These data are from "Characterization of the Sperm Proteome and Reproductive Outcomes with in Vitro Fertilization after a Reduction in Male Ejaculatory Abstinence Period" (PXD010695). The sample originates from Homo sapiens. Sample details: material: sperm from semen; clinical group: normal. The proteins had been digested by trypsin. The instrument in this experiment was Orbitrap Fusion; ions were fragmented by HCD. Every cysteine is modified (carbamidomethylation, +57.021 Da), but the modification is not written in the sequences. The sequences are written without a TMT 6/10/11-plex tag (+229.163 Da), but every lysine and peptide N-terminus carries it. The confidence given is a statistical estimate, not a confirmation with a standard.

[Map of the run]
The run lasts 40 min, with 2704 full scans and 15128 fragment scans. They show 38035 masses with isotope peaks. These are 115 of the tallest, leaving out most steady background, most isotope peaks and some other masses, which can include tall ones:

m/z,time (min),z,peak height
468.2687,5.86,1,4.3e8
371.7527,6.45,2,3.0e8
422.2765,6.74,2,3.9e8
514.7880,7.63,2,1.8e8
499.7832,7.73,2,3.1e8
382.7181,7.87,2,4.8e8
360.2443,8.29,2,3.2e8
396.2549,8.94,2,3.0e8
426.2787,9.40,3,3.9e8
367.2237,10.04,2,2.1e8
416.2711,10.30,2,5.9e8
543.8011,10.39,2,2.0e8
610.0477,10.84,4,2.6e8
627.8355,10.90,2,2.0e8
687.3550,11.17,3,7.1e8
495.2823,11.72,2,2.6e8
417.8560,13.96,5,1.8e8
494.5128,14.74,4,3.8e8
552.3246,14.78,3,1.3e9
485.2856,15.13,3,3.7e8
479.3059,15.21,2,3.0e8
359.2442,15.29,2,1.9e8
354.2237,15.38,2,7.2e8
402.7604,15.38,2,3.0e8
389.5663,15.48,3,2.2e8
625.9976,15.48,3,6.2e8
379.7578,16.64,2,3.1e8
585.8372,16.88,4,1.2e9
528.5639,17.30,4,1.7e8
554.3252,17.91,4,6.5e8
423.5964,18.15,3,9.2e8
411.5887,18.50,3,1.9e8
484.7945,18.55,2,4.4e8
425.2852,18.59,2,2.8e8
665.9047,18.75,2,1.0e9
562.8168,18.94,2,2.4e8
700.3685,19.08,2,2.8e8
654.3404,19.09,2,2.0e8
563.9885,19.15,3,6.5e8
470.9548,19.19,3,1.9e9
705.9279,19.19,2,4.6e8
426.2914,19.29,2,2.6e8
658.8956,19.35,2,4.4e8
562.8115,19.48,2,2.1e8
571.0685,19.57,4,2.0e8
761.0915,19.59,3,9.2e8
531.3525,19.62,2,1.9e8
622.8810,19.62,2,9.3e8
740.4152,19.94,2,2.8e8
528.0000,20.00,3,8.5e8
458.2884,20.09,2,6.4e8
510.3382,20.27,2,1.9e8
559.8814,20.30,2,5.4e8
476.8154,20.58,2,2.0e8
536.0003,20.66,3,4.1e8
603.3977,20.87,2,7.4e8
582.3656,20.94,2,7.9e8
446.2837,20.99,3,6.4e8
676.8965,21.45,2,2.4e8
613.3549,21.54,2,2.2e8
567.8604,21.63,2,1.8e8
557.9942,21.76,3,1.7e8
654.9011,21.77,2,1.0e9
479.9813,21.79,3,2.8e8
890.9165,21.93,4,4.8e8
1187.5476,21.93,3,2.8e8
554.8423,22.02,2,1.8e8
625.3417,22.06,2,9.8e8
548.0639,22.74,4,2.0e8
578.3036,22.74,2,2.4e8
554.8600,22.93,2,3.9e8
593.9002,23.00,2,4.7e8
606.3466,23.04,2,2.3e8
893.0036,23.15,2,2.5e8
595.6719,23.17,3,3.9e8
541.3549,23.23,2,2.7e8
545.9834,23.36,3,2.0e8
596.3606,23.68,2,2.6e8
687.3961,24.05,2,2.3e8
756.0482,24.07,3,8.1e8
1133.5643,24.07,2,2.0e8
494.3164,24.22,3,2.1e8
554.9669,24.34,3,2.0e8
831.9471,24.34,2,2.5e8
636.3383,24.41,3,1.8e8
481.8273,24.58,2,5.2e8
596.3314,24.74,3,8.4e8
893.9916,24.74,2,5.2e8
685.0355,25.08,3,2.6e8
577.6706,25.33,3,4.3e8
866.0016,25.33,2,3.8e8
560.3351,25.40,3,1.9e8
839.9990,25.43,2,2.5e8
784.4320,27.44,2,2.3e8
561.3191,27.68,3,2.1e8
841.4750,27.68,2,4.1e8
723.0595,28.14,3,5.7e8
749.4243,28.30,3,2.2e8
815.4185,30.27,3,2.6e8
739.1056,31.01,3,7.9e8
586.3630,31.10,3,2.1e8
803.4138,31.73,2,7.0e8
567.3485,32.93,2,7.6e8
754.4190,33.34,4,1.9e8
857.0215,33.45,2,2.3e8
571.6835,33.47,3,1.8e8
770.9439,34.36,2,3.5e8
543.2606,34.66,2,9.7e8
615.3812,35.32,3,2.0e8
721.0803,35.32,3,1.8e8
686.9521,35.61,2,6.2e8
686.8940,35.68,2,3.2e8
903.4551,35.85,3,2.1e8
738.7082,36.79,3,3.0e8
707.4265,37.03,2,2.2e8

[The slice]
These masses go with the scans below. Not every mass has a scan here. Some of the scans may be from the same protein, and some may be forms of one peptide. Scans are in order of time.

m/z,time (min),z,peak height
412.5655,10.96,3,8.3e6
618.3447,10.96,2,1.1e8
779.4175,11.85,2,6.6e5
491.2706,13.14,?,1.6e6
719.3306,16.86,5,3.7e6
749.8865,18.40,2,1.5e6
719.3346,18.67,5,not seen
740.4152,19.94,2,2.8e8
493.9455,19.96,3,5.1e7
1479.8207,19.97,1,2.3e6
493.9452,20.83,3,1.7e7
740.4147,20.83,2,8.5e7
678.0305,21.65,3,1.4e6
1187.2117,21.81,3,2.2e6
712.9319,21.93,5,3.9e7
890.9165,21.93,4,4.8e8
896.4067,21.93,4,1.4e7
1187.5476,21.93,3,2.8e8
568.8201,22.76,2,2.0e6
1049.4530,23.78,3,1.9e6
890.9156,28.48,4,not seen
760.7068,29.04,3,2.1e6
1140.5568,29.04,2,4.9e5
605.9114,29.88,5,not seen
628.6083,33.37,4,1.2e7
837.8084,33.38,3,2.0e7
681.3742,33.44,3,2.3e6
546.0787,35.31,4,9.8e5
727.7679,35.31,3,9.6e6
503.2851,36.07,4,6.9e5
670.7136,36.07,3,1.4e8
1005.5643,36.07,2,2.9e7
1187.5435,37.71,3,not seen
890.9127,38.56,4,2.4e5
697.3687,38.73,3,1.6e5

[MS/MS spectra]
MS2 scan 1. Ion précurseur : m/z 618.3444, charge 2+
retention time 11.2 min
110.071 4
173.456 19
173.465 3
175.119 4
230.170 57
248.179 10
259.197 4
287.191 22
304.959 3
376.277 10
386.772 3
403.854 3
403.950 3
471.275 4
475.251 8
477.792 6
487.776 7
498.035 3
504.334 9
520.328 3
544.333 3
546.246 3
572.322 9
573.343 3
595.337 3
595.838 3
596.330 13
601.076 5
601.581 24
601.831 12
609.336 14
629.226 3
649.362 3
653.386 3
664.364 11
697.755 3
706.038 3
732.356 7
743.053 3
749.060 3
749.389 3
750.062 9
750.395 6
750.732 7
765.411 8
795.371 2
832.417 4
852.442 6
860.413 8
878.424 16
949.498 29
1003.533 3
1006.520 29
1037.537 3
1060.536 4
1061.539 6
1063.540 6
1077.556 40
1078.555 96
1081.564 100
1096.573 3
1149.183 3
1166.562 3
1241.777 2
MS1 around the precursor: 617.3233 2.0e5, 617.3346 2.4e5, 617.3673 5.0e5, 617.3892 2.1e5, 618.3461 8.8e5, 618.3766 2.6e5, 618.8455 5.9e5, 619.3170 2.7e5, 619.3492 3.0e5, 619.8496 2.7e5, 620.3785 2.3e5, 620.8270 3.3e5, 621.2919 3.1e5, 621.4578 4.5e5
Peak identities: cleaved tag at 230.170; a(1) at 259.197; b(1) at 287.191; y(1) at 376.277; b(3) at 471.275; y(6)^2+ at 475.251; y(2) at 504.334; b(4) at 572.322; p-18^2+ at 609.336; y(3) at 664.364; b(5) at 732.356; y(4) at 765.411; a(6) at 832.417; y(5) at 852.442; b(6) at 860.413; y(6) at 949.498
Top candidate: GPSTCQK [confident, 99%]

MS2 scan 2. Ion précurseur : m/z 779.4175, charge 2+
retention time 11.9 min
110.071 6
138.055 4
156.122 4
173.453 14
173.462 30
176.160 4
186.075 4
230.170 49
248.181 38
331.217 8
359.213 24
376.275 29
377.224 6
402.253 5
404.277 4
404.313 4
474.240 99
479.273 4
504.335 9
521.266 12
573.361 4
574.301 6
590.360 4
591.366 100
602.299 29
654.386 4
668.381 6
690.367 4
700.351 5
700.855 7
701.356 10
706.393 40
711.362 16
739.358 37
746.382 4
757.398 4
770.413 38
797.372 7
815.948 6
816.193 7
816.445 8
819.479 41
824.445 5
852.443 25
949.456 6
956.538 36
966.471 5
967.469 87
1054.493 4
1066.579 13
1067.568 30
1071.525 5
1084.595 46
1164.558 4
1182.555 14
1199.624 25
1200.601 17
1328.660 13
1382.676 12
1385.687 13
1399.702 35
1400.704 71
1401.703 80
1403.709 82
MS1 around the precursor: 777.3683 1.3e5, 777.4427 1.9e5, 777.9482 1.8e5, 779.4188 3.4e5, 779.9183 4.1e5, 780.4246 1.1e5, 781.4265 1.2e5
Peak identities: H immonium at 110.071; cleaved tag at 230.170; a(1) at 331.217; b(1) at 359.213; y(1) at 376.275; b(2) at 474.240; y(2) at 504.335; y(3)-18 at 573.361; a(3) at 574.301; y(3) at 591.366; b(3) at 602.299; y(4) at 706.393; a(4) at 711.362; b(4) at 739.358; p-18^2+ at 770.413; y(5) at 819.479; a(5) at 824.445; b(5) at 852.443; b(6)-18 at 949.456; y(6) at 956.538; b(6) at 967.469; b(7) at 1054.493; y(7)-18 at 1066.579; y(7)-17 at 1067.568; y(7) at 1084.595; b(8)-18 at 1164.558; b(8) at 1182.555; y(8) at 1199.624
Top candidate: EN[Deamidated]QHLDSQK [confident, 99%]

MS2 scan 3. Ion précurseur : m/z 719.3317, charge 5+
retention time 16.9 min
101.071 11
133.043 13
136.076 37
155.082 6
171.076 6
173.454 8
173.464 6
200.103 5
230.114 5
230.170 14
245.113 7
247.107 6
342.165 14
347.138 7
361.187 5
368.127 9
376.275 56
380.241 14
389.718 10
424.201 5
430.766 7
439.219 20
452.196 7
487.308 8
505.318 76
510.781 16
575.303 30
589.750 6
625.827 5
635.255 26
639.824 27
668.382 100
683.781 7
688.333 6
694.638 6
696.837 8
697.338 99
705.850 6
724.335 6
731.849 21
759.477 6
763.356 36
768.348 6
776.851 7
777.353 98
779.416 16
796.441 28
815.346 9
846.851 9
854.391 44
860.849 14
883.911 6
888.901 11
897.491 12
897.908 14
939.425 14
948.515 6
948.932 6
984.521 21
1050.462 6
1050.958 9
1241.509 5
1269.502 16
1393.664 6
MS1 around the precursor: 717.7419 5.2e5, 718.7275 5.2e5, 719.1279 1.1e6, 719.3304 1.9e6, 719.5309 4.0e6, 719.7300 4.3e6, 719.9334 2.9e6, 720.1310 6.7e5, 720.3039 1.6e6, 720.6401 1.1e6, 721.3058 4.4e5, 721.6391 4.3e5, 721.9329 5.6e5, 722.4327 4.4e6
Peak identities: Q immonium at 101.071; C(cam) immonium at 133.043; Y immonium at 136.076; int. PG at 155.082; int. AQ at 200.103; int. TQ at 230.114; cleaved tag at 230.170; int. M[Oxidation]AQ at 347.138; int. M[Oxidation]GY at 368.127; y(1) at 376.275; b(3)^2+ at 380.241; y(4)-18^2+ at 389.718; b(4)^2+ at 430.766; y(2)-18 at 487.308; y(2) at 505.318; b(5)^2+ at 510.781; b(6)^2+ at 575.303; b(7)^2+ at 639.824; y(3) at 668.382; b(8)-18^2+ at 688.333; b(8)^2+ at 697.338; b(3) at 759.477; b(9)-18^2+ at 768.348; b(9)^2+ at 777.353; y(4)-17 at 779.416; y(4) at 796.441; b(11)^2+ at 854.391; b(12)-18^2+ at 888.901; y(5) at 897.491; b(12)^2+ at 897.908; b(13)-18^2+ at 939.425; y(6) at 984.521; b(15)^2+ at 1050.462; b(15)^2+ isotope at 1050.958; b(8) at 1393.664
Top candidate: GKDTCEEDCPGSTM[Oxidation]GYM[Oxidation]AQSTQYEK [confident, 99%]

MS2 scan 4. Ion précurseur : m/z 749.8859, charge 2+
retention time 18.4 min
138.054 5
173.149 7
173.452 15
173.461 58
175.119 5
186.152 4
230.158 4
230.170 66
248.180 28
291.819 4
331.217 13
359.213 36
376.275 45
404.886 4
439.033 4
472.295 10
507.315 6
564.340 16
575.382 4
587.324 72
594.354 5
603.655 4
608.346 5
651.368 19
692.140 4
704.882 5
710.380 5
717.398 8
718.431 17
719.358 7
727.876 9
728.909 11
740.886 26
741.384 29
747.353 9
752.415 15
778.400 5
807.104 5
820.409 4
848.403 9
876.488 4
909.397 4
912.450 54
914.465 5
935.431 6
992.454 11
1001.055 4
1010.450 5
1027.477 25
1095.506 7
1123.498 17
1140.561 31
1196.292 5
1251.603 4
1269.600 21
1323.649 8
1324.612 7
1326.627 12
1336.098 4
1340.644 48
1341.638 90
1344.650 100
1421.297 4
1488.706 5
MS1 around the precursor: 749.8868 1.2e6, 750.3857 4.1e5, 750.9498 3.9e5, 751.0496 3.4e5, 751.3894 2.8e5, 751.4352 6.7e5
Peak identities: cleaved tag at 230.170; a(1) at 331.217; b(1) at 359.213; y(1) at 376.275; b(2) at 472.295; y(2) at 507.315; y(3) at 564.340; b(3) at 587.324; y(4) at 651.368; a(4) at 719.358; p-18^2+ at 740.886; p-18^2+ isotope at 741.384; b(4) at 747.353; y(5) at 752.415; a(5) at 820.409; b(5) at 848.403; y(6) at 912.450; b(6) at 935.431; b(7) at 992.454; y(7)-17 at 1010.450; y(7) at 1027.477; a(8) at 1095.506; b(8) at 1123.498; y(8) at 1140.561
Top candidate: ELDCTSGMK [confident, 99%]

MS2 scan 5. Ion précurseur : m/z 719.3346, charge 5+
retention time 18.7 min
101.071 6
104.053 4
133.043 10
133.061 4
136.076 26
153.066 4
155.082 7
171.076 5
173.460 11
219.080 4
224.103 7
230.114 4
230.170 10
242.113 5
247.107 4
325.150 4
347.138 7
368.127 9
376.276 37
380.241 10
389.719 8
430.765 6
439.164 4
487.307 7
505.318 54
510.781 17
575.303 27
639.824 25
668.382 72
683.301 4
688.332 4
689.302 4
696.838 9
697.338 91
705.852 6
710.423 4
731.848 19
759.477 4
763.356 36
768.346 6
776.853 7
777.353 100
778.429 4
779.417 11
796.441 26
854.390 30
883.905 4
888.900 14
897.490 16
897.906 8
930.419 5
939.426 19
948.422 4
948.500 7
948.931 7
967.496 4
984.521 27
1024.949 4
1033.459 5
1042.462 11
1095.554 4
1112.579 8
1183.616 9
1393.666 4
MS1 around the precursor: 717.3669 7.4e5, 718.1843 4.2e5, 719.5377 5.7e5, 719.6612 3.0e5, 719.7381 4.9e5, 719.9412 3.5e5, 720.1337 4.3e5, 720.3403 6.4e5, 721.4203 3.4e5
Same precursor as scan 3, but 2 min later. The peaks in common include scan 3's b(11)^2+, b(12)^2+, y(1), y(2), y(3), y(4), y(5) and y(6).
Peak identities: Q immonium at 101.071; M immonium at 104.053; C(cam) immonium at 133.043; Y immonium at 136.076; int. PG at 155.082; int. M[Oxidation]A at 219.080; int. PGS-18 at 224.103; int. TQ at 230.114; cleaved tag at 230.170; int. PGS at 242.113; int. M[Oxidation]AQ at 347.138; int. M[Oxidation]GY at 368.127; y(1) at 376.276; b(3)^2+ at 380.241; y(4)-18^2+ at 389.719; b(4)^2+ at 430.765; int. GYM[Oxidation]A at 439.164; y(2)-18 at 487.307; y(2) at 505.318; b(5)^2+ at 510.781; b(6)^2+ at 575.303; b(7)^2+ at 639.824; y(3) at 668.382; b(8)-18^2+ at 688.332; b(8)^2+ at 697.338; b(3) at 759.477; b(9)-18^2+ at 768.346; b(9)^2+ at 777.353; y(4)-18 at 778.429; y(4)-17 at 779.417; y(4) at 796.441; b(11)^2+ at 854.390; b(12)-18^2+ at 888.900; y(5) at 897.490; b(12)^2+ at 897.906; b(13)-18^2+ at 939.426; b(13)^2+ at 948.422; b(13)^2+ isotope at 948.931; y(6)-17 at 967.496; y(6) at 984.521; y(7)-17 at 1095.554; y(7) at 1112.579; y(8) at 1183.616; b(8) at 1393.666
Top candidate: GKDTCEEDCPGSTM[Oxidation]GYM[Oxidation]AQSTQYEK [probable, 90%]

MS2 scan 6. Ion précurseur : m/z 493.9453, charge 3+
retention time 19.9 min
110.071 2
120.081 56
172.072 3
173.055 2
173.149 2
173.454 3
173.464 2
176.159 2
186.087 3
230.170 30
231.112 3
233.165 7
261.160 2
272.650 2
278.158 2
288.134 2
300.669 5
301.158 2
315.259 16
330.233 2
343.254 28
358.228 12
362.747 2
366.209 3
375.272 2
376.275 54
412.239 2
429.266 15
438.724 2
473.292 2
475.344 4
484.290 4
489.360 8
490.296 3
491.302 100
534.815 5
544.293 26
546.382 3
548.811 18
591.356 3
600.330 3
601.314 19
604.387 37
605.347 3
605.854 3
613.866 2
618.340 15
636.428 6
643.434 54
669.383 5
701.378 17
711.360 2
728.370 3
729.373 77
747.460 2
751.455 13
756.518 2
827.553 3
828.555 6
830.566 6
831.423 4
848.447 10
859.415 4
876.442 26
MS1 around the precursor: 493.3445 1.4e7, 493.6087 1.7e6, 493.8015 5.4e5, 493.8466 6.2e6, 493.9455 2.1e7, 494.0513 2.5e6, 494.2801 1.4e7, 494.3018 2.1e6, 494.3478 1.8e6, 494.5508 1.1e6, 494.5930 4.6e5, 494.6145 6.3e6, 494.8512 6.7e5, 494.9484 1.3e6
Peak identities: F immonium at 120.081; int. N[Deamidated]G at 173.055; int. GQ at 186.087; cleaved tag at 230.170; int. FI-28 at 233.165; int. FI at 261.160; a(1) at 330.233; b(1) at 358.228; y(1) at 376.275; b(2)-17 at 412.239; b(2) at 429.266; y(2)-18 at 473.292; y(2) at 491.302; b(3) at 544.293; b(4) at 601.314; y(3) at 604.387; a(5) at 701.378; b(5)-18 at 711.360; b(5) at 729.373; y(4) at 751.455; a(6) at 848.447; b(6)-17 at 859.415; b(6) at 876.442
Top candidate: QAN[Deamidated]GQFIDK [confident, 99%]

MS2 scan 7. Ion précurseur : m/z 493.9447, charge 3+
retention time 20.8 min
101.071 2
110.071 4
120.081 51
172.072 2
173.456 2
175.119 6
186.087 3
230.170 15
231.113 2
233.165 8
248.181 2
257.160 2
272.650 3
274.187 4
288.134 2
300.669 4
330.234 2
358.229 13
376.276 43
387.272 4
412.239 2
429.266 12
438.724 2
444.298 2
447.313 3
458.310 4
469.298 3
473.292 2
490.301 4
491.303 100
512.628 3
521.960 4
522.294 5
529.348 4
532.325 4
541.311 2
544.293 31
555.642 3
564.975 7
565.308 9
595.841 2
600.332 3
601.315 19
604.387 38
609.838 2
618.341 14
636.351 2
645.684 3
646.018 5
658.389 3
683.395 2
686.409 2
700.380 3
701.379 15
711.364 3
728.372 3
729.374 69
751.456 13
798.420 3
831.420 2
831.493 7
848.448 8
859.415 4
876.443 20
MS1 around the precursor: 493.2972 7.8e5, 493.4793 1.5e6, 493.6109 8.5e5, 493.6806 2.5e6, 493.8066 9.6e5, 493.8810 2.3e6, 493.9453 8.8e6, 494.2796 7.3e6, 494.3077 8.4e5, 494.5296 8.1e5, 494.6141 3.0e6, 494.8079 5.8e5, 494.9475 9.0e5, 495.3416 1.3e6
Same precursor as scan 6. Shared peaks include that scan's b(3), b(4), b(5), b(6), y(1), y(2), y(3) and y(4).
Peak identities: Q immonium at 101.071; F immonium at 120.081; int. GQ at 186.087; cleaved tag at 230.170; a(1) at 330.234; b(1) at 358.229; y(1) at 376.276; b(2)-17 at 412.239; b(2) at 429.266; y(2)-18 at 473.292; y(2) at 491.303; b(3) at 544.293; b(4) at 601.315; y(3) at 604.387; a(5) at 701.379; b(5)-18 at 711.364; b(5) at 729.374; y(4) at 751.456; a(6) at 848.448; b(6)-17 at 859.415; b(6) at 876.443
Top candidate: QAN[Deamidated]GQFIDK [confident, 99%]

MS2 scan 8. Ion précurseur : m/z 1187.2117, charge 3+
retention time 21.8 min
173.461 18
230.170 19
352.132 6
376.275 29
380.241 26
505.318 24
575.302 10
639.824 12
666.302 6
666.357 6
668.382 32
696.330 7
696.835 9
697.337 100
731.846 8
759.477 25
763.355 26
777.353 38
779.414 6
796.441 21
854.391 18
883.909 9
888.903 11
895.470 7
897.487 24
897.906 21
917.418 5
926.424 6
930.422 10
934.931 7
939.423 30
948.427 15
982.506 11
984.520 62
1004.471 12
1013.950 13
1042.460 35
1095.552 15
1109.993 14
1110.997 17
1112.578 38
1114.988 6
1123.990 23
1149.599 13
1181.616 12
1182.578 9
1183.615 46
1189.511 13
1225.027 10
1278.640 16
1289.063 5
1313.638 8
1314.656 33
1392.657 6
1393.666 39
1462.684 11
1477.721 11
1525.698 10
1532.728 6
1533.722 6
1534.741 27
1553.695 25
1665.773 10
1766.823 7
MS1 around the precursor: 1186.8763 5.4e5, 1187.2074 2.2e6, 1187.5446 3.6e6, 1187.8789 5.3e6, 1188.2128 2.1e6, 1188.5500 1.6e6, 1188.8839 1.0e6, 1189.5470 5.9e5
Peak identities: cleaved tag at 230.170; int. MGY at 352.132; y(1) at 376.275; b(3)^2+ at 380.241; y(2) at 505.318; b(6)^2+ at 575.302; b(7)^2+ at 639.824; y(3) at 668.382; b(8)^2+ at 697.337; b(3) at 759.477; b(9)^2+ at 777.353; y(4)-17 at 779.414; y(4) at 796.441; b(11)^2+ at 854.391; b(12)-18^2+ at 888.903; y(5) at 897.487; b(12)^2+ at 897.906; b(13)-18^2+ at 939.423; b(13)^2+ at 948.427; y(6) at 984.520; b(14)^2+ at 1013.950; b(15)^2+ at 1042.460; y(7) at 1095.552; b(16)-18^2+ at 1114.988; b(16)^2+ at 1123.990; b(6) at 1149.599; b(7) at 1278.640; b(8) at 1393.666; a(9) at 1525.698; y(11) at 1533.722; b(9) at 1553.695
Top candidate: GKDTCEEDCPGSTMGYM[Oxidation]AQ[Ammonia-loss]STQYEK [unlikely, 35%]

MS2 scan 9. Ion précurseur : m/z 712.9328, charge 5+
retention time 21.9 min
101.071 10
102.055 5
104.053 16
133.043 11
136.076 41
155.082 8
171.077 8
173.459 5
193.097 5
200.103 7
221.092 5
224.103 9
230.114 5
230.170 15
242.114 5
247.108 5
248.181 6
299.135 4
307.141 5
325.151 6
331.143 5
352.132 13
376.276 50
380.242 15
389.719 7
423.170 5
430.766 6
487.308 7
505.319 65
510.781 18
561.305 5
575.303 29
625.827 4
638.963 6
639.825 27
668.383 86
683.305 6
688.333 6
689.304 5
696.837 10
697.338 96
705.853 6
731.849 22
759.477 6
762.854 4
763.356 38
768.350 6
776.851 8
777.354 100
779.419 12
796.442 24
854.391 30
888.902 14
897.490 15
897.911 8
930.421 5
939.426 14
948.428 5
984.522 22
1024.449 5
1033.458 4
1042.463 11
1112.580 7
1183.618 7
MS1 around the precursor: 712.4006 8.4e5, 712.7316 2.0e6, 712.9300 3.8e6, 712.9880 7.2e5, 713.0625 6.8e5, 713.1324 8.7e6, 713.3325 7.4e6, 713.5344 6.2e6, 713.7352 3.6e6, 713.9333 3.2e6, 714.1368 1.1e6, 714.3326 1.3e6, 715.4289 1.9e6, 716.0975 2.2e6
Compared with scan 3, this peptide measures about 31.99 Da lighter. Shared peaks include that scan's b(11)^2+, b(12)^2+, y(1), y(2), y(3), y(4), y(5) and y(6).
Peak identities: Q immonium at 101.071; E immonium at 102.055; M immonium at 104.053; C(cam) immonium at 133.043; Y immonium at 136.076; int. PG at 155.082; int. GY-28 at 193.097; int. AQ at 200.103; int. GY at 221.092; int. PGS-18 at 224.103; int. TQ at 230.114; cleaved tag at 230.170; int. PGS at 242.114; int. MAQ at 331.143; int. MGY at 352.132; y(1) at 376.276; b(3)^2+ at 380.242; y(4)-18^2+ at 389.719; int. GYMA at 423.170; b(4)^2+ at 430.766; y(2)-18 at 487.308; y(2) at 505.319; b(5)^2+ at 510.781; b(6)^2+ at 575.303; b(7)^2+ at 639.825; y(3) at 668.383; b(8)-18^2+ at 688.333; b(8)^2+ at 697.338; b(3) at 759.477; b(9)-18^2+ at 768.350; b(9)^2+ at 777.354; y(4)-17 at 779.419; y(4) at 796.442; b(11)^2+ at 854.391; b(12)-18^2+ at 888.902; y(5) at 897.490; b(12)^2+ at 897.911; b(13)-18^2+ at 939.426; b(13)^2+ at 948.428; y(6) at 984.522; b(15)-18^2+ at 1033.458; b(15)^2+ at 1042.463; y(7) at 1112.580; y(8) at 1183.618
Top candidate: GKDTCEEDCPGSTMGYMAQSTQYEK [confident, 99%]

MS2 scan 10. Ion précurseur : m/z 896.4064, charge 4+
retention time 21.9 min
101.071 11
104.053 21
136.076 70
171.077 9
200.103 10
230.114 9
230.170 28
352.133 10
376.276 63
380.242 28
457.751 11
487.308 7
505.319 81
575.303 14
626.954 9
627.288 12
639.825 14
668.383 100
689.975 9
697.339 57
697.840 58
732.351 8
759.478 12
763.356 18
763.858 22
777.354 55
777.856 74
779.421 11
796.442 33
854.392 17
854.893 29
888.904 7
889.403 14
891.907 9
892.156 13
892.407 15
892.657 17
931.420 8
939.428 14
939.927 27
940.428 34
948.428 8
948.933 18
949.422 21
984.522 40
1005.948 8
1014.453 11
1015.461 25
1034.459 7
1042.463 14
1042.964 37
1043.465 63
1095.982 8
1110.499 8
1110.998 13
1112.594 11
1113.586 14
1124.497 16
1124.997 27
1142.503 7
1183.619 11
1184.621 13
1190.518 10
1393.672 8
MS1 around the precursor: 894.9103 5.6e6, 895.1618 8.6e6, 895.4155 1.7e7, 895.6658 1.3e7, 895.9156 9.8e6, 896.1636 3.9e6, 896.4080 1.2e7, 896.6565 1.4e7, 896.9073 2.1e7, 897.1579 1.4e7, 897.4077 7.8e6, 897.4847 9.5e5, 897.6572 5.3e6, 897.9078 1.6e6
Peak identities: none made
Top candidate: unidentified

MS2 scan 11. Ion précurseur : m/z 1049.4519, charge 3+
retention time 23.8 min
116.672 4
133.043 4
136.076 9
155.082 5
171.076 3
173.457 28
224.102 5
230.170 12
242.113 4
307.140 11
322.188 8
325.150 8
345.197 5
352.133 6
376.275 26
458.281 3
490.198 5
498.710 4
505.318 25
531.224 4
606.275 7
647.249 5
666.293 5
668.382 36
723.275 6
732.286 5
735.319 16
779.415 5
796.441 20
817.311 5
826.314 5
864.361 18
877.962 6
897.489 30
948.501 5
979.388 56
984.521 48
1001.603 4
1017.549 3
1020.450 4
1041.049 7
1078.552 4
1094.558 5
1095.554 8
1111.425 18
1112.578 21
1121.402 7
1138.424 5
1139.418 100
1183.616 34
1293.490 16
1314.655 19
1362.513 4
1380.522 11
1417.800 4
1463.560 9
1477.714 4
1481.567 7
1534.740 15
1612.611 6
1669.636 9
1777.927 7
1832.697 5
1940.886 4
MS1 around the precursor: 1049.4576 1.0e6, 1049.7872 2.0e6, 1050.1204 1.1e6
Relative to scan 9, the neutral mass is about 414.29 Da lighter. The peaks in common include scan 9's y(1), y(2), y(3), y(4), y(5), y(6), y(7) and y(8).
Peak identities: C(cam) immonium at 133.043; Y immonium at 136.076; int. PG at 155.082; int. PGS-18 at 224.102; cleaved tag at 230.170; int. PGS at 242.113; b(1) at 345.197; int. MGY at 352.133; y(1) at 376.275; y(2) at 505.318; int. PGSTMG at 531.224; b(3) at 606.275; y(3) at 668.382; b(4) at 735.319; y(4)-17 at 779.415; y(4) at 796.441; b(5) at 864.361; y(5) at 897.489; b(6) at 979.388; y(6) at 984.521; y(7)-18 at 1094.558; y(7)-17 at 1095.554; a(7) at 1111.425; y(7) at 1112.578; b(7)-18 at 1121.402; b(7) at 1139.418; y(8) at 1183.616; b(9) at 1293.490; y(9) at 1314.655; b(10)-18 at 1362.513; b(10) at 1380.522; b(11)-18 at 1463.560; y(10) at 1477.714; b(11) at 1481.567; y(11) at 1534.740; b(12) at 1612.611; b(13) at 1669.636; b(14) at 1832.697
Top candidate: DTCEEDCPGSTMGYMAQSTQYEK [confident, 99%]

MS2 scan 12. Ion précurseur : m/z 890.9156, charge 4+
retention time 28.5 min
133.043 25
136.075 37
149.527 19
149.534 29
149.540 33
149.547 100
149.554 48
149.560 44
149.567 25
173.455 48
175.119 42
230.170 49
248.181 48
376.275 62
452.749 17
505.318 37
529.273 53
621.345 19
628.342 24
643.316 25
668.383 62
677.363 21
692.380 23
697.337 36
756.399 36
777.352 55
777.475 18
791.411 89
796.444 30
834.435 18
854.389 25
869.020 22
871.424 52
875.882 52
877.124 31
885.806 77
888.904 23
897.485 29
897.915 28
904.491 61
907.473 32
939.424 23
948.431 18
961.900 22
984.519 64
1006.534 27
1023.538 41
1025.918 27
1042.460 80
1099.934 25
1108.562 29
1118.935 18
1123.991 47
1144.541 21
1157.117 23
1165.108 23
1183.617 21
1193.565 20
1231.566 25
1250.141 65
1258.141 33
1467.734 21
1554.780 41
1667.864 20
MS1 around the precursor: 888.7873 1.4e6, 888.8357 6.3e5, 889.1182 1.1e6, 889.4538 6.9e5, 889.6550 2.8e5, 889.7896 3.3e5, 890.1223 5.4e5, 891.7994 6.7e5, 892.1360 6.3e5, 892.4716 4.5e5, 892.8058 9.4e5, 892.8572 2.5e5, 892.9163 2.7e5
Same neutral mass as scan 9, in a different charge state, but 7 min later. Shared peaks include that scan's b(15)^2+, y(1), y(2), y(3), y(4), y(5), y(6) and y(8).
Peak identities: C(cam) immonium at 133.043; Y immonium at 136.075; cleaved tag at 230.170; y(1) at 376.275; y(2) at 505.318; y(3) at 668.383; b(8)^2+ at 697.337; b(9)^2+ at 777.352; y(4) at 796.444; b(11)^2+ at 854.389; b(12)-18^2+ at 888.904; y(5) at 897.485; b(13)-18^2+ at 939.424; b(13)^2+ at 948.431; y(6) at 984.519; b(15)^2+ at 1042.460; b(16)^2+ at 1123.991; y(8) at 1183.617
Top candidate: GKDTCEEDCPGSTMGYMAQSTQYEK [confident, 99%]

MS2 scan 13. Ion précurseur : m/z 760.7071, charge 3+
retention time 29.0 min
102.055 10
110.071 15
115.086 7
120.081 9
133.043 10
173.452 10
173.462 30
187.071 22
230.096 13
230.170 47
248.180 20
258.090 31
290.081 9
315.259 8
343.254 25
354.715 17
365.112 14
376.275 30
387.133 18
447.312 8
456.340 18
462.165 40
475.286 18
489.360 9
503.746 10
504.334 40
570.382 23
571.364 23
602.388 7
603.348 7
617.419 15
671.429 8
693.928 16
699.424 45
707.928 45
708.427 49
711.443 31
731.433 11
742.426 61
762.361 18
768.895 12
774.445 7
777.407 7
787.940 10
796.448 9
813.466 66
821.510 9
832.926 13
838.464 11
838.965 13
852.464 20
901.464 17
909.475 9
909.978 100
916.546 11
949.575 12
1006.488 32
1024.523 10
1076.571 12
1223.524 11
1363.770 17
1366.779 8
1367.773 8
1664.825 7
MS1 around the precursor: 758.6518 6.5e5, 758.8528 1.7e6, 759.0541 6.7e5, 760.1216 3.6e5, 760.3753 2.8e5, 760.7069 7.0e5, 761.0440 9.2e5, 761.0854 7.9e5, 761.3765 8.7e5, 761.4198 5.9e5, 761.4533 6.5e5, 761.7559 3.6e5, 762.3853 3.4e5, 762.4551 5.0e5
Peak identities: E immonium at 102.055; F immonium at 120.081; C(cam) immonium at 133.043; y(2)-18 at 187.071; cleaved tag at 230.170; a(1) at 315.259; b(1) at 343.254; y(3) at 365.112; int. PCE at 387.133; b(2) at 456.340; y(4) at 462.165; b(3) at 570.382; int. PFK at 602.388; a(4) at 671.429; b(4) at 699.424; b(8)^2+ at 707.928; b(8)^2+ isotope at 708.427; int. KCED at 762.361; b(9)^2+ at 787.940; b(5)-17 at 796.448; b(5) at 813.466; b(10)^2+ at 852.464; b(11)-17^2+ at 901.464; b(11)^2+ at 909.978; int. PFKCED at 1006.488; y(8) at 1223.524
Top candidate: LLNENPFKCEDPCEG [confident, 99%]

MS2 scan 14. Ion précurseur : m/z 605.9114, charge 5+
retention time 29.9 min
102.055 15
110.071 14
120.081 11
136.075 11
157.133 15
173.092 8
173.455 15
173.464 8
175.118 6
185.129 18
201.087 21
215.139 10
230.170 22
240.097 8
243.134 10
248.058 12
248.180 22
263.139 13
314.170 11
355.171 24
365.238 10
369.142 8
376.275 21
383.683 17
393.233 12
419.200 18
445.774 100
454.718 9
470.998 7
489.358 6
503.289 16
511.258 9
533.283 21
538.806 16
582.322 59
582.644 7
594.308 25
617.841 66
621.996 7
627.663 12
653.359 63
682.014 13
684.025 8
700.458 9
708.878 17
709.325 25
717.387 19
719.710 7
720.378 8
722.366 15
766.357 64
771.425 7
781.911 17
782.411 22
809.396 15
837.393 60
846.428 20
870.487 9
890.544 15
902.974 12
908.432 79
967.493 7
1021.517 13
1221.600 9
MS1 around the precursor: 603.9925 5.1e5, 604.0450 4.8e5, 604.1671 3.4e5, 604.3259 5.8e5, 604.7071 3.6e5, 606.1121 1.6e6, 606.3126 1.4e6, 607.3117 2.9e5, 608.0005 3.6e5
Peak identities: E immonium at 102.055; F immonium at 120.081; Y immonium at 136.075; int. AL-28 at 157.133; int. AE-28 at 173.092; y(1) at 175.118; int. AL at 185.129; int. AE at 201.087; int. EL-28 at 215.139; cleaved tag at 230.170; int. EL at 243.134; int. LAE at 314.170; a(1) at 365.238; b(1) at 393.233; y(3)-17 at 419.200; y(5)^2+ at 445.774; y(6)^2+ at 503.289; y(4) at 533.283; y(7)^2+ at 538.806; y(8)^2+ at 582.322; b(3) at 594.308; y(9)^2+ at 617.841; y(10)^2+ at 653.359; y(11)-17^2+ at 708.878; y(11)^2+ at 717.387; b(5) at 766.357; y(12)^2+ at 781.911; y(12)^2+ isotope at 782.411; a(6) at 809.396; b(6) at 837.393; y(13)^2+ at 846.428; y(5) at 890.544; y(14)^2+ at 902.974; b(7) at 908.432; y(15)^2+ at 967.493; b(8) at 1021.517; b(10) at 1221.600
Top candidate: YSNDGAALAELEEQAASAN[Deamidated]KPNFR [confident, 99%]

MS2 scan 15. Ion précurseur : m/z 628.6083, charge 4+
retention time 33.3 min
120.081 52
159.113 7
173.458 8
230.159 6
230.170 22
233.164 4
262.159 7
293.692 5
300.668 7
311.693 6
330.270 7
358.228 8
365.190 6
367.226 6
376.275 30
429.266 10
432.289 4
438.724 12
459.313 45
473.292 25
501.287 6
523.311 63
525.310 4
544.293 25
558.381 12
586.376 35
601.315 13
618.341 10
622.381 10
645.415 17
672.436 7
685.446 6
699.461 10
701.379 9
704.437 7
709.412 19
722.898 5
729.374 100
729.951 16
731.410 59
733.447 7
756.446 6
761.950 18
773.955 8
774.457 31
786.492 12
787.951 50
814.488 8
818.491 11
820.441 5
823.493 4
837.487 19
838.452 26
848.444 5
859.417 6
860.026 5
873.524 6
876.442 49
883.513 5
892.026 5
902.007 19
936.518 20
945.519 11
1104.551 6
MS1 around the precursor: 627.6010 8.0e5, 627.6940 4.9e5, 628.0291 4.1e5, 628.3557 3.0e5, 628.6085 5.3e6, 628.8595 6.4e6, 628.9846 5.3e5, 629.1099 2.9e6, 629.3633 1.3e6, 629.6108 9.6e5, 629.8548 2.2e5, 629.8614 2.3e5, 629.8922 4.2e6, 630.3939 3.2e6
Relative to scan 6, this peptide measures about 1031.59 Da heavier. The peaks in common include that scan's b(1), b(2), b(3), b(4), b(5), b(6) and y(1).
Peak identities: F immonium at 120.081; y(2)-64^2+ at 230.159; cleaved tag at 230.170; y(2)^2+ at 262.159; y(3)^2+ at 311.693; b(1) at 358.228; y(1) at 376.275; b(2) at 429.266; y(2)-64 at 459.313; int. DK at 473.292; y(2) at 523.311; b(3) at 544.293; y(3)-64 at 558.381; int. IDK at 586.376; b(4) at 601.315; y(3) at 622.381; y(4)-64 at 645.415; y(8)-64^2+ at 672.436; int. DKLV at 685.446; int. IDKL at 699.461; a(5) at 701.379; y(8)^2+ at 704.437; y(4) at 709.412; b(9)-17^2+ at 722.898; b(5) at 729.374; y(9)-64^2+ at 729.951; b(9)^2+ at 731.410; int. FIDK at 733.447; y(9)^2+ at 761.950; y(5)-64 at 774.457; y(10)-64^2+ at 786.492; b(10)^2+ at 787.951; y(10)^2+ at 818.491; y(5)-18 at 820.441; b(11)^2+ at 837.487; y(5) at 838.452; a(6) at 848.444; b(6)-17 at 859.417; y(11)-64^2+ at 860.026; y(6)-64 at 873.524; b(6) at 876.442; y(11)-17^2+ at 883.513; y(11)^2+ at 892.026; b(12)^2+ at 902.007; b(13)-18^2+ at 936.518; b(13)^2+ at 945.519; b(8) at 1104.551
Top candidate: QAN[Deamidated]GQFIDKLVESVM[Oxidation]K [confident, 99%]

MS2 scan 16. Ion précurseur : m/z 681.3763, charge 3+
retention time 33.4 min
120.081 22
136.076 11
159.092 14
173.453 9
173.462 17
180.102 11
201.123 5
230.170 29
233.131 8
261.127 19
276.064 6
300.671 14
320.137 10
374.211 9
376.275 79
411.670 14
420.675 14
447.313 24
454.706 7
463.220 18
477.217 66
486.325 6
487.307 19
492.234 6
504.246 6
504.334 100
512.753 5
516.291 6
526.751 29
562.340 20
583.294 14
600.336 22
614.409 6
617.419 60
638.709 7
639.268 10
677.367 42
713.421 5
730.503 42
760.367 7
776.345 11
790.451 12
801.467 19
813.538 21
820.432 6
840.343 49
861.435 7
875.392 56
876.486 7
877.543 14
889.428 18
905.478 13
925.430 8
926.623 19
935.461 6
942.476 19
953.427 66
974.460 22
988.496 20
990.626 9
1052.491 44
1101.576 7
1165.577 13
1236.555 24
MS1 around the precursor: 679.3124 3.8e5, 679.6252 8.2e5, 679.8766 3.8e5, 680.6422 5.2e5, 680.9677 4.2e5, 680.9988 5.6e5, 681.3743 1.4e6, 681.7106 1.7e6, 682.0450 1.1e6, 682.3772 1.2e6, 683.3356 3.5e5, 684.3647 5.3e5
Peak identities: cleaved tag at 230.170; int. LM[Oxidation]L at 374.211; y(1) at 376.275; y(2)-18 at 486.325; y(2)-17 at 487.307; y(2) at 504.334; y(3) at 617.419; b(3) at 639.268; y(4) at 730.503; y(5)-64 at 813.538; b(5) at 840.343; y(5) at 877.543; a(6) at 925.430; y(6)-64 at 926.623; b(6) at 953.427; y(6) at 990.626; b(7) at 1052.491; b(8) at 1165.577
Top candidate: M[Dioxidation]DMSNIVLM[Oxidation]LIQK [likely, 65%]; or MDM[Dioxidation]SNIVLM[Oxidation]LIQK [unlikely, 25%]

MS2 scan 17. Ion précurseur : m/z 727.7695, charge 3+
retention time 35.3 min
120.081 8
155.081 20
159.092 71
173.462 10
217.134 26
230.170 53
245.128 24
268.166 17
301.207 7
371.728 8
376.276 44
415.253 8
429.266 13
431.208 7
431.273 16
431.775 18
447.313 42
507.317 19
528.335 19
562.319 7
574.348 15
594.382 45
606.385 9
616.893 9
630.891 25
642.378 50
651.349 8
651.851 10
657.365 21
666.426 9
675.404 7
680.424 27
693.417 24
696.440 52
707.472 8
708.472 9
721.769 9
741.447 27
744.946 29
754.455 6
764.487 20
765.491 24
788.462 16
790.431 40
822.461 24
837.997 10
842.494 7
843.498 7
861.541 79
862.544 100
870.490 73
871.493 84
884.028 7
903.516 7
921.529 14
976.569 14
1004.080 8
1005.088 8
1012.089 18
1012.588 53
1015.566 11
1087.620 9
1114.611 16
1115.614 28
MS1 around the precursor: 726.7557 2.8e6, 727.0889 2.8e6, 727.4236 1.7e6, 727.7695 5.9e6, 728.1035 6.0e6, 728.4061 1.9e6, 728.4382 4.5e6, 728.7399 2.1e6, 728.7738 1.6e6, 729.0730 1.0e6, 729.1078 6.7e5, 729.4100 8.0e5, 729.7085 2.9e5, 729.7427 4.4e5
Peak identities: F immonium at 120.081; cleaved tag at 230.170; y(1) at 376.276; b(2) at 415.253; y(2) at 507.317; b(3) at 562.319; b(6)^2+ at 574.348; y(3) at 606.385; b(7)^2+ at 630.891; b(4) at 675.404; b(8)^2+ at 680.424; y(4) at 693.417; y(8)^2+ at 696.440; p-18^3+ at 721.769; b(9)^2+ at 744.946; b(10)^2+ at 788.462; b(5) at 790.431; y(5) at 822.461; b(11)^2+ at 837.997; y(11)^2+ at 884.028; b(12)^2+ at 903.516; y(6) at 921.529
Top candidate: GQFIDKLVESVMK [confident, 99%]

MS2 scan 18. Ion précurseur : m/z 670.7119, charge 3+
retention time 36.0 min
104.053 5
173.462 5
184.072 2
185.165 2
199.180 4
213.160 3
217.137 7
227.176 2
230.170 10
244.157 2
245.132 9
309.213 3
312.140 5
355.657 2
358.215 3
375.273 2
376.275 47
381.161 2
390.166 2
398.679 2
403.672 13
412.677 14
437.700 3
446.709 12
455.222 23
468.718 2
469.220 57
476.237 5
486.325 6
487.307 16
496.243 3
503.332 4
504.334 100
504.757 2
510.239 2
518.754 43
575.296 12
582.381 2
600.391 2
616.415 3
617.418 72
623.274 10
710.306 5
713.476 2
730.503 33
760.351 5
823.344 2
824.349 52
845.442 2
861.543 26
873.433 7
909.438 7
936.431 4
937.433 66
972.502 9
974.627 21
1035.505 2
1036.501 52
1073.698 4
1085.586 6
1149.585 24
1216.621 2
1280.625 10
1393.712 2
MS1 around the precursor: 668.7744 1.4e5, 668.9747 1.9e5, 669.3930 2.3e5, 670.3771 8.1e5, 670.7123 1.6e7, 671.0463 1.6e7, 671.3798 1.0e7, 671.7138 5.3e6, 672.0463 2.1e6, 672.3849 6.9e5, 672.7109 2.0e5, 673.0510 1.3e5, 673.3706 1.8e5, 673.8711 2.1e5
Peak identities: M immonium at 104.053; int. IV-28 at 185.165; int. LI-28 at 199.180; int. IV at 213.160; int. LM-28 at 217.137; int. LI at 227.176; cleaved tag at 230.170; y(2)-17^2+ at 244.157; int. LM at 245.132; y(3)^2+ at 309.213; int. LML at 358.215; y(1) at 376.275; b(2) at 476.237; y(2)-18 at 486.325; y(2)-17 at 487.307; y(2) at 504.334; y(3)-17 at 600.391; y(3) at 617.418; b(3) at 623.274; b(4) at 710.306; y(4)-17 at 713.476; y(4) at 730.503; b(5)-64 at 760.351; b(5) at 824.349; y(5) at 861.543; b(6)-64 at 873.433; a(6) at 909.438; b(6) at 937.433; b(7)-64 at 972.502; y(6) at 974.627; b(7) at 1036.501; y(7) at 1073.698; b(8)-64 at 1085.586; b(8) at 1149.585; b(9)-64 at 1216.621; b(9) at 1280.625; b(10) at 1393.712
Top candidate: MDM[Oxidation]SNIVLMLIQK [probable, 95%]

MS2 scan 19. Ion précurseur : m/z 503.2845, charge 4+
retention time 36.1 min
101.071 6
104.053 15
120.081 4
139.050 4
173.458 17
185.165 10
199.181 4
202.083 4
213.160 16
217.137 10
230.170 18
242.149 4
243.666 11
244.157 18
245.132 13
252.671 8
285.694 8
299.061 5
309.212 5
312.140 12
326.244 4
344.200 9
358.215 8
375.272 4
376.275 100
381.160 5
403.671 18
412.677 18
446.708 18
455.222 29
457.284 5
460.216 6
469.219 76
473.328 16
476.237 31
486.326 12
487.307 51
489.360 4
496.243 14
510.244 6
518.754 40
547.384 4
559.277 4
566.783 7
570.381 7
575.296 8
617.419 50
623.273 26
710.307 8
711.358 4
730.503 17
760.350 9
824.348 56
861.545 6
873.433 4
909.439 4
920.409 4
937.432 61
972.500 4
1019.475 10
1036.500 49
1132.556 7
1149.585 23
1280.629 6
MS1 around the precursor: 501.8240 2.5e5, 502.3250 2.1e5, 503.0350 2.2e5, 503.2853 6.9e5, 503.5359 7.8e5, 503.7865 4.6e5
Same neutral mass as scan 18, at another charge and at about the same time. Shared peaks include that scan's b(7), b(8), b(9), y(1), y(3), y(3)^2+, y(4) and y(5).
Peak identities: Q immonium at 101.071; M immonium at 104.053; int. IV-28 at 185.165; int. SN at 202.083; int. IV at 213.160; int. LM-28 at 217.137; cleaved tag at 230.170; int. IQ at 242.149; y(2)-17^2+ at 244.157; int. LM at 245.132; y(2)^2+ at 252.671; y(3)^2+ at 309.212; int. IVL at 326.244; int. VLM at 344.200; int. LML at 358.215; y(1) at 376.275; int. IVLM at 457.284; b(2) at 476.237; y(2)-18 at 486.326; y(2)-17 at 487.307; b(3)-64 at 559.277; y(3) at 617.419; b(3) at 623.273; b(4) at 710.307; y(4) at 730.503; b(5)-64 at 760.350; b(5) at 824.348; y(5) at 861.545; b(6)-64 at 873.433; a(6) at 909.439; b(6)-17 at 920.409; b(6) at 937.432; b(7)-64 at 972.500; b(7)-17 at 1019.475; b(7) at 1036.500; b(8)-17 at 1132.556; b(8) at 1149.585; b(9) at 1280.629
Top candidate: MDM[Oxidation]SNIVLMLIQK [probable, 95%]

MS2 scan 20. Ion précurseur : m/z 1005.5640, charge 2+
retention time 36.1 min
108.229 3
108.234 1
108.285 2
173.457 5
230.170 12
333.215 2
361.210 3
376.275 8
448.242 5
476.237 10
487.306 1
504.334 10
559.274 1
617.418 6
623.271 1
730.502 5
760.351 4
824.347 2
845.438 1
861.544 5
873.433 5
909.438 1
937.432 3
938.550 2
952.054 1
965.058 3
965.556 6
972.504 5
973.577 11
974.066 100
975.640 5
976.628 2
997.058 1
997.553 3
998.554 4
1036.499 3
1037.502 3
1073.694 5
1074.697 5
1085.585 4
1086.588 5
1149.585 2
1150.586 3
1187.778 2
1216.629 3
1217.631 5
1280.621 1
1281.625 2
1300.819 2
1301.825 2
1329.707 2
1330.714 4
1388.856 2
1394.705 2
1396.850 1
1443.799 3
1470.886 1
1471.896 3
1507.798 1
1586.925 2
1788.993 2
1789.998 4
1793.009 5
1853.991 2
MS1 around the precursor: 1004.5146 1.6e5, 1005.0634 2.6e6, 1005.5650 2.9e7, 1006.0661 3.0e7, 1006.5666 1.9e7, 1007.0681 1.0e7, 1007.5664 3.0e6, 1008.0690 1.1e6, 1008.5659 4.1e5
Same neutral mass as scan 18, in a different charge state and at about the same time. The peaks in common include that scan's b(8), b(9), y(1), y(2), y(3), y(4), y(5) and y(7).
Peak identities: cleaved tag at 230.170; a(1) at 333.215; b(1) at 361.210; y(1) at 376.275; a(2) at 448.242; b(2) at 476.237; y(2)-17 at 487.306; y(2) at 504.334; b(3)-64 at 559.274; y(3) at 617.418; b(3) at 623.271; y(4) at 730.502; b(5)-64 at 760.351; b(5) at 824.347; y(5) at 861.544; b(6)-64 at 873.433; a(6) at 909.438; b(6) at 937.432; b(7)-64 at 972.504; p-17^2+ at 997.058; p-17^2+ isotope at 997.553; b(7) at 1036.499; b(7) isotope at 1037.502; y(7) at 1073.694; y(7) isotope at 1074.697; b(8)-64 at 1085.585; b(8)-64 isotope at 1086.588; b(8) at 1149.585; b(9)-64 at 1216.629; b(9) at 1280.621; y(9) at 1300.819; y(9) isotope at 1301.825; b(10)-64 at 1329.707; b(10)-64 isotope at 1330.714; y(11)-64 at 1470.886
Top candidate: MDM[Oxidation]SNIVLMLIQK [confident, 99%]

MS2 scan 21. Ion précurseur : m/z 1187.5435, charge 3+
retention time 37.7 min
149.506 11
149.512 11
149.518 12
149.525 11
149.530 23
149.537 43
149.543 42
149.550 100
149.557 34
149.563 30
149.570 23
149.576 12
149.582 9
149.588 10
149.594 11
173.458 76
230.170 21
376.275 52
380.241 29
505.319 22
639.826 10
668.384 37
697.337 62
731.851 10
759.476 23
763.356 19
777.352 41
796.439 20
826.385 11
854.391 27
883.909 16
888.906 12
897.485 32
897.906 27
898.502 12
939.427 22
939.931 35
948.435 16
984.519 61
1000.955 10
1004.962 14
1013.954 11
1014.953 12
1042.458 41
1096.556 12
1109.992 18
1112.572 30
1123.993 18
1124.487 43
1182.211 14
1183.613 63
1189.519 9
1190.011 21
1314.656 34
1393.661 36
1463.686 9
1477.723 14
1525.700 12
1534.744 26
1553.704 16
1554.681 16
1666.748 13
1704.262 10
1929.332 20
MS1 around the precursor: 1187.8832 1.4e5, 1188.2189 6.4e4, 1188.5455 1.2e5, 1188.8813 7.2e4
Same neutral mass as scan 9, in a different charge state, but 16 min later. Shared peaks include that scan's y(1), y(2), y(3), y(4), y(5), y(6), y(7) and y(8).
Peak identities: cleaved tag at 230.170; y(1) at 376.275; b(3)^2+ at 380.241; y(2) at 505.319; b(7)^2+ at 639.826; y(3) at 668.384; b(8)^2+ at 697.337; b(3) at 759.476; b(9)^2+ at 777.352; y(4) at 796.439; b(11)^2+ at 854.391; y(13)^2+ at 883.909; b(12)-18^2+ at 888.906; y(5) at 897.485; b(12)^2+ at 897.906; b(13)-18^2+ at 939.427; b(13)-18^2+ isotope at 939.931; b(13)^2+ at 948.435; y(6) at 984.519; b(14)^2+ at 1013.954; b(15)^2+ at 1042.458; y(7) at 1112.572; b(16)^2+ at 1123.993; b(16)^2+ isotope at 1124.487; y(8) at 1183.613; b(17)^2+ at 1189.519; b(17)^2+ isotope at 1190.011; y(9) at 1314.656; b(8) at 1393.661; y(10) at 1477.723; a(9) at 1525.700; y(11) at 1534.744; b(9) at 1553.704
Top candidate: GKDTCEEDCPGSTMGYMAQSTQYEK [confident, 99%]

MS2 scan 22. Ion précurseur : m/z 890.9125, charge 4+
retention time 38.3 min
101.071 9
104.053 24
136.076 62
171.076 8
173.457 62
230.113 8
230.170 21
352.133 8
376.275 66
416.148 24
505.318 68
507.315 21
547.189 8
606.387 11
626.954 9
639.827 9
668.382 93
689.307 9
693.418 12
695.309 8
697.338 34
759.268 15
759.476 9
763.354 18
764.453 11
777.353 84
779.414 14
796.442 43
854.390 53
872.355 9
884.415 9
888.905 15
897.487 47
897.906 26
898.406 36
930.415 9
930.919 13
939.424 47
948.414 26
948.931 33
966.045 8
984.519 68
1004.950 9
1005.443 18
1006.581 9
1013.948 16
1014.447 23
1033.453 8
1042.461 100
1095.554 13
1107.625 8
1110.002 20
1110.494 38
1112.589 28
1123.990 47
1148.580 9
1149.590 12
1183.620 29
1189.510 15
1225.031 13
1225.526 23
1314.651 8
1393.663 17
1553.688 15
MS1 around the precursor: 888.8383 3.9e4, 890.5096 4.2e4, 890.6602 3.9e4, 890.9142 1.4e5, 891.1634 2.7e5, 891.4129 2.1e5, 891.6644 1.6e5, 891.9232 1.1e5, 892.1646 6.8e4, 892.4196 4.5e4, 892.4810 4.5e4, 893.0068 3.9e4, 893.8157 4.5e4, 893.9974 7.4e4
The same neutral mass as scan 9, at another charge, but 16 min later. Recurring here: that scan's b(15)^2+, y(1), y(2), y(3), y(4), y(5), y(6) and y(8).
Peak identities: Q immonium at 101.071; M immonium at 104.053; Y immonium at 136.076; int. TQ at 230.113; cleaved tag at 230.170; int. MGY at 352.133; y(1) at 376.275; y(2) at 505.318; b(7)^2+ at 639.827; y(3) at 668.382; b(8)^2+ at 697.338; b(3) at 759.476; b(9)^2+ at 777.353; y(4)-17 at 779.414; y(4) at 796.442; b(11)^2+ at 854.390; b(12)-18^2+ at 888.905; y(5) at 897.487; b(12)^2+ at 897.906; b(12)^2+ isotope at 898.406; b(13)-18^2+ at 939.424; y(6) at 984.519; b(14)-18^2+ at 1004.950; b(14)-17^2+ at 1005.443; b(14)^2+ at 1013.948; b(14)^2+ isotope at 1014.447; b(15)-18^2+ at 1033.453; b(15)^2+ at 1042.461; y(7)-17 at 1095.554; b(16)^2+ at 1123.990; b(6) at 1149.590; y(8) at 1183.620; b(17)^2+ at 1189.510; b(18)^2+ at 1225.031; b(18)^2+ isotope at 1225.526; y(9) at 1314.651; b(8) at 1393.663; b(9) at 1553.688
Top candidate: GKDTCEEDCPGSTMGYMAQSTQYEK [confident, 99%]

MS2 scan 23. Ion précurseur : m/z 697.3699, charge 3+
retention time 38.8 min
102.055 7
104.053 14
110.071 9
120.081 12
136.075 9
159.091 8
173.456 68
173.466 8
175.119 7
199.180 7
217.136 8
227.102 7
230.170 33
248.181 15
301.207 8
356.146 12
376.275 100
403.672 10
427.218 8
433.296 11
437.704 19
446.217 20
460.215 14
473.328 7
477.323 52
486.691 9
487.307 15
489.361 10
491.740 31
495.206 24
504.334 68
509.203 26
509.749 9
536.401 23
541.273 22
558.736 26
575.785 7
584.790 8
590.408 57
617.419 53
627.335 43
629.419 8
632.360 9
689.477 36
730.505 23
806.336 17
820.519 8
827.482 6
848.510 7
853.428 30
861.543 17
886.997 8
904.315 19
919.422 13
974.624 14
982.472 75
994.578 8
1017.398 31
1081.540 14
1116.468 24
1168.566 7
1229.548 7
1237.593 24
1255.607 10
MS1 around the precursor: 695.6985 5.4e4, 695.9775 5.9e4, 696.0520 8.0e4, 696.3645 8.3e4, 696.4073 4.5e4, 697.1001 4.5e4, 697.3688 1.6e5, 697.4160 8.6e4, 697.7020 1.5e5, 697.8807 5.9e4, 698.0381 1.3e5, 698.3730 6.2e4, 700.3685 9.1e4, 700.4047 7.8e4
Compared with scan 18, this peptide measures about 79.97 Da heavier. Recurring here: that scan's y(1), y(2), y(3), y(4), y(5) and y(6). Shifted by that mass: that scan's b(5) to 904.315, b(6) to 1017.398, b(7) to 1116.468, b(8) to 1229.548.
Peak identities: M immonium at 104.053; cleaved tag at 230.170; y(1) at 376.275; y(2)-17 at 487.307; y(2) at 504.334; y(3) at 617.419; y(4) at 730.505; b(5)-98 at 806.336; y(5) at 861.543; b(5) at 904.315; b(6)-98 at 919.422; y(6) at 974.624; b(6) at 1017.398; b(7) at 1116.468; b(8) at 1229.548
Top candidate: M[Oxidation]DMS[Phospho]NIVLMLIQK [possible, 55%]; or MDM[Oxidation]S[Phospho]NIVLMLIQK [possible, 40%]

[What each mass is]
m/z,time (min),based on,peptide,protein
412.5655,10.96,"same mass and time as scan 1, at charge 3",GPSTCQK,AKAP4
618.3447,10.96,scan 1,GPSTCQK,AKAP4
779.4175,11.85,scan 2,EN[Deamidated]QHLDSQK,AKAP4
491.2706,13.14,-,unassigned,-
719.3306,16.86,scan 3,GKDTCEEDCPGSTM[Oxidation]GYM[Oxidation]AQSTQYEK,AKAP4
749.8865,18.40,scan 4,ELDCTSGMK,AKAP4
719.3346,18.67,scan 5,GKDTCEEDCPGSTM[Oxidation]GYM[Oxidation]AQSTQYEK,AKAP4
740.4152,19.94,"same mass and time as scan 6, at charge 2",QAN[Deamidated]GQFIDK,AKAP4
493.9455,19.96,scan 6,QAN[Deamidated]GQFIDK,AKAP4
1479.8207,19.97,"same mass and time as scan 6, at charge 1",QAN[Deamidated]GQFIDK,AKAP4
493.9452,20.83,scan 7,QAN[Deamidated]GQFIDK,AKAP4
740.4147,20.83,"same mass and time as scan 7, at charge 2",QAN[Deamidated]GQFIDK,AKAP4
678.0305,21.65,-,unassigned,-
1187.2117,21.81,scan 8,GKDTCEEDCPGSTMGYM[Oxidation]AQ[Ammonia-loss]STQYEK (only a guess),"AKAP4, if the peptide is right"
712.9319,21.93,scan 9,GKDTCEEDCPGSTMGYMAQSTQYEK,AKAP4
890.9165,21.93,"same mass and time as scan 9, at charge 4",GKDTCEEDCPGSTMGYMAQSTQYEK,AKAP4
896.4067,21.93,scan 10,unassigned,-
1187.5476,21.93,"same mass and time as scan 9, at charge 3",GKDTCEEDCPGSTMGYMAQSTQYEK,AKAP4
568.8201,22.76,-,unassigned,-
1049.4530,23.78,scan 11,DTCEEDCPGSTMGYMAQSTQYEK,AKAP4
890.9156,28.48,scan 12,GKDTCEEDCPGSTMGYMAQSTQYEK,AKAP4
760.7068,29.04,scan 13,LLNENPFKCEDPCEG,AKAP4
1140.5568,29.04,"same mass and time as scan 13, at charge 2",LLNENPFKCEDPCEG,AKAP4
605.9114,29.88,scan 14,YSNDGAALAELEEQAASAN[Deamidated]KPNFR,AKAP4
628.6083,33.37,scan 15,QAN[Deamidated]GQFIDKLVESVM[Oxidation]K,AKAP4
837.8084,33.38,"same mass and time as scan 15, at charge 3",QAN[Deamidated]GQFIDKLVESVM[Oxidation]K,AKAP4
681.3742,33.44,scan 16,M[Dioxidation]DMSNIVLM[Oxidation]LIQK (site uncertain),AKAP4
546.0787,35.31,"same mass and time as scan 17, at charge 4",GQFIDKLVESVMK,AKAP4
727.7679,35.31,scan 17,GQFIDKLVESVMK,AKAP4
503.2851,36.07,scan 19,MDM[Oxidation]SNIVLMLIQK,AKAP4
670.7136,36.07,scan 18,MDM[Oxidation]SNIVLMLIQK,AKAP4
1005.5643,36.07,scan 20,MDM[Oxidation]SNIVLMLIQK,AKAP4
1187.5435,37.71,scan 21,GKDTCEEDCPGSTMGYMAQSTQYEK,AKAP4
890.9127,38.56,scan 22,GKDTCEEDCPGSTMGYMAQSTQYEK,AKAP4
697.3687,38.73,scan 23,M[Oxidation]DMS[Phospho]NIVLMLIQK (site uncertain),AKAP4

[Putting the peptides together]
- Scans 1, 2, 3, 4, 5, 6, 7, 9, 11, 12, 13, 14, 15, 16, 17, 18, 19, 20, 21, 22 and 23: 11 peptides of A-kinase anchor protein 4 (AKAP4, Q5JQC9). These scans cover residues 562-586, 608-651, 682-706 and 714-737 of its 854 residues. Scan 8 may belong here too.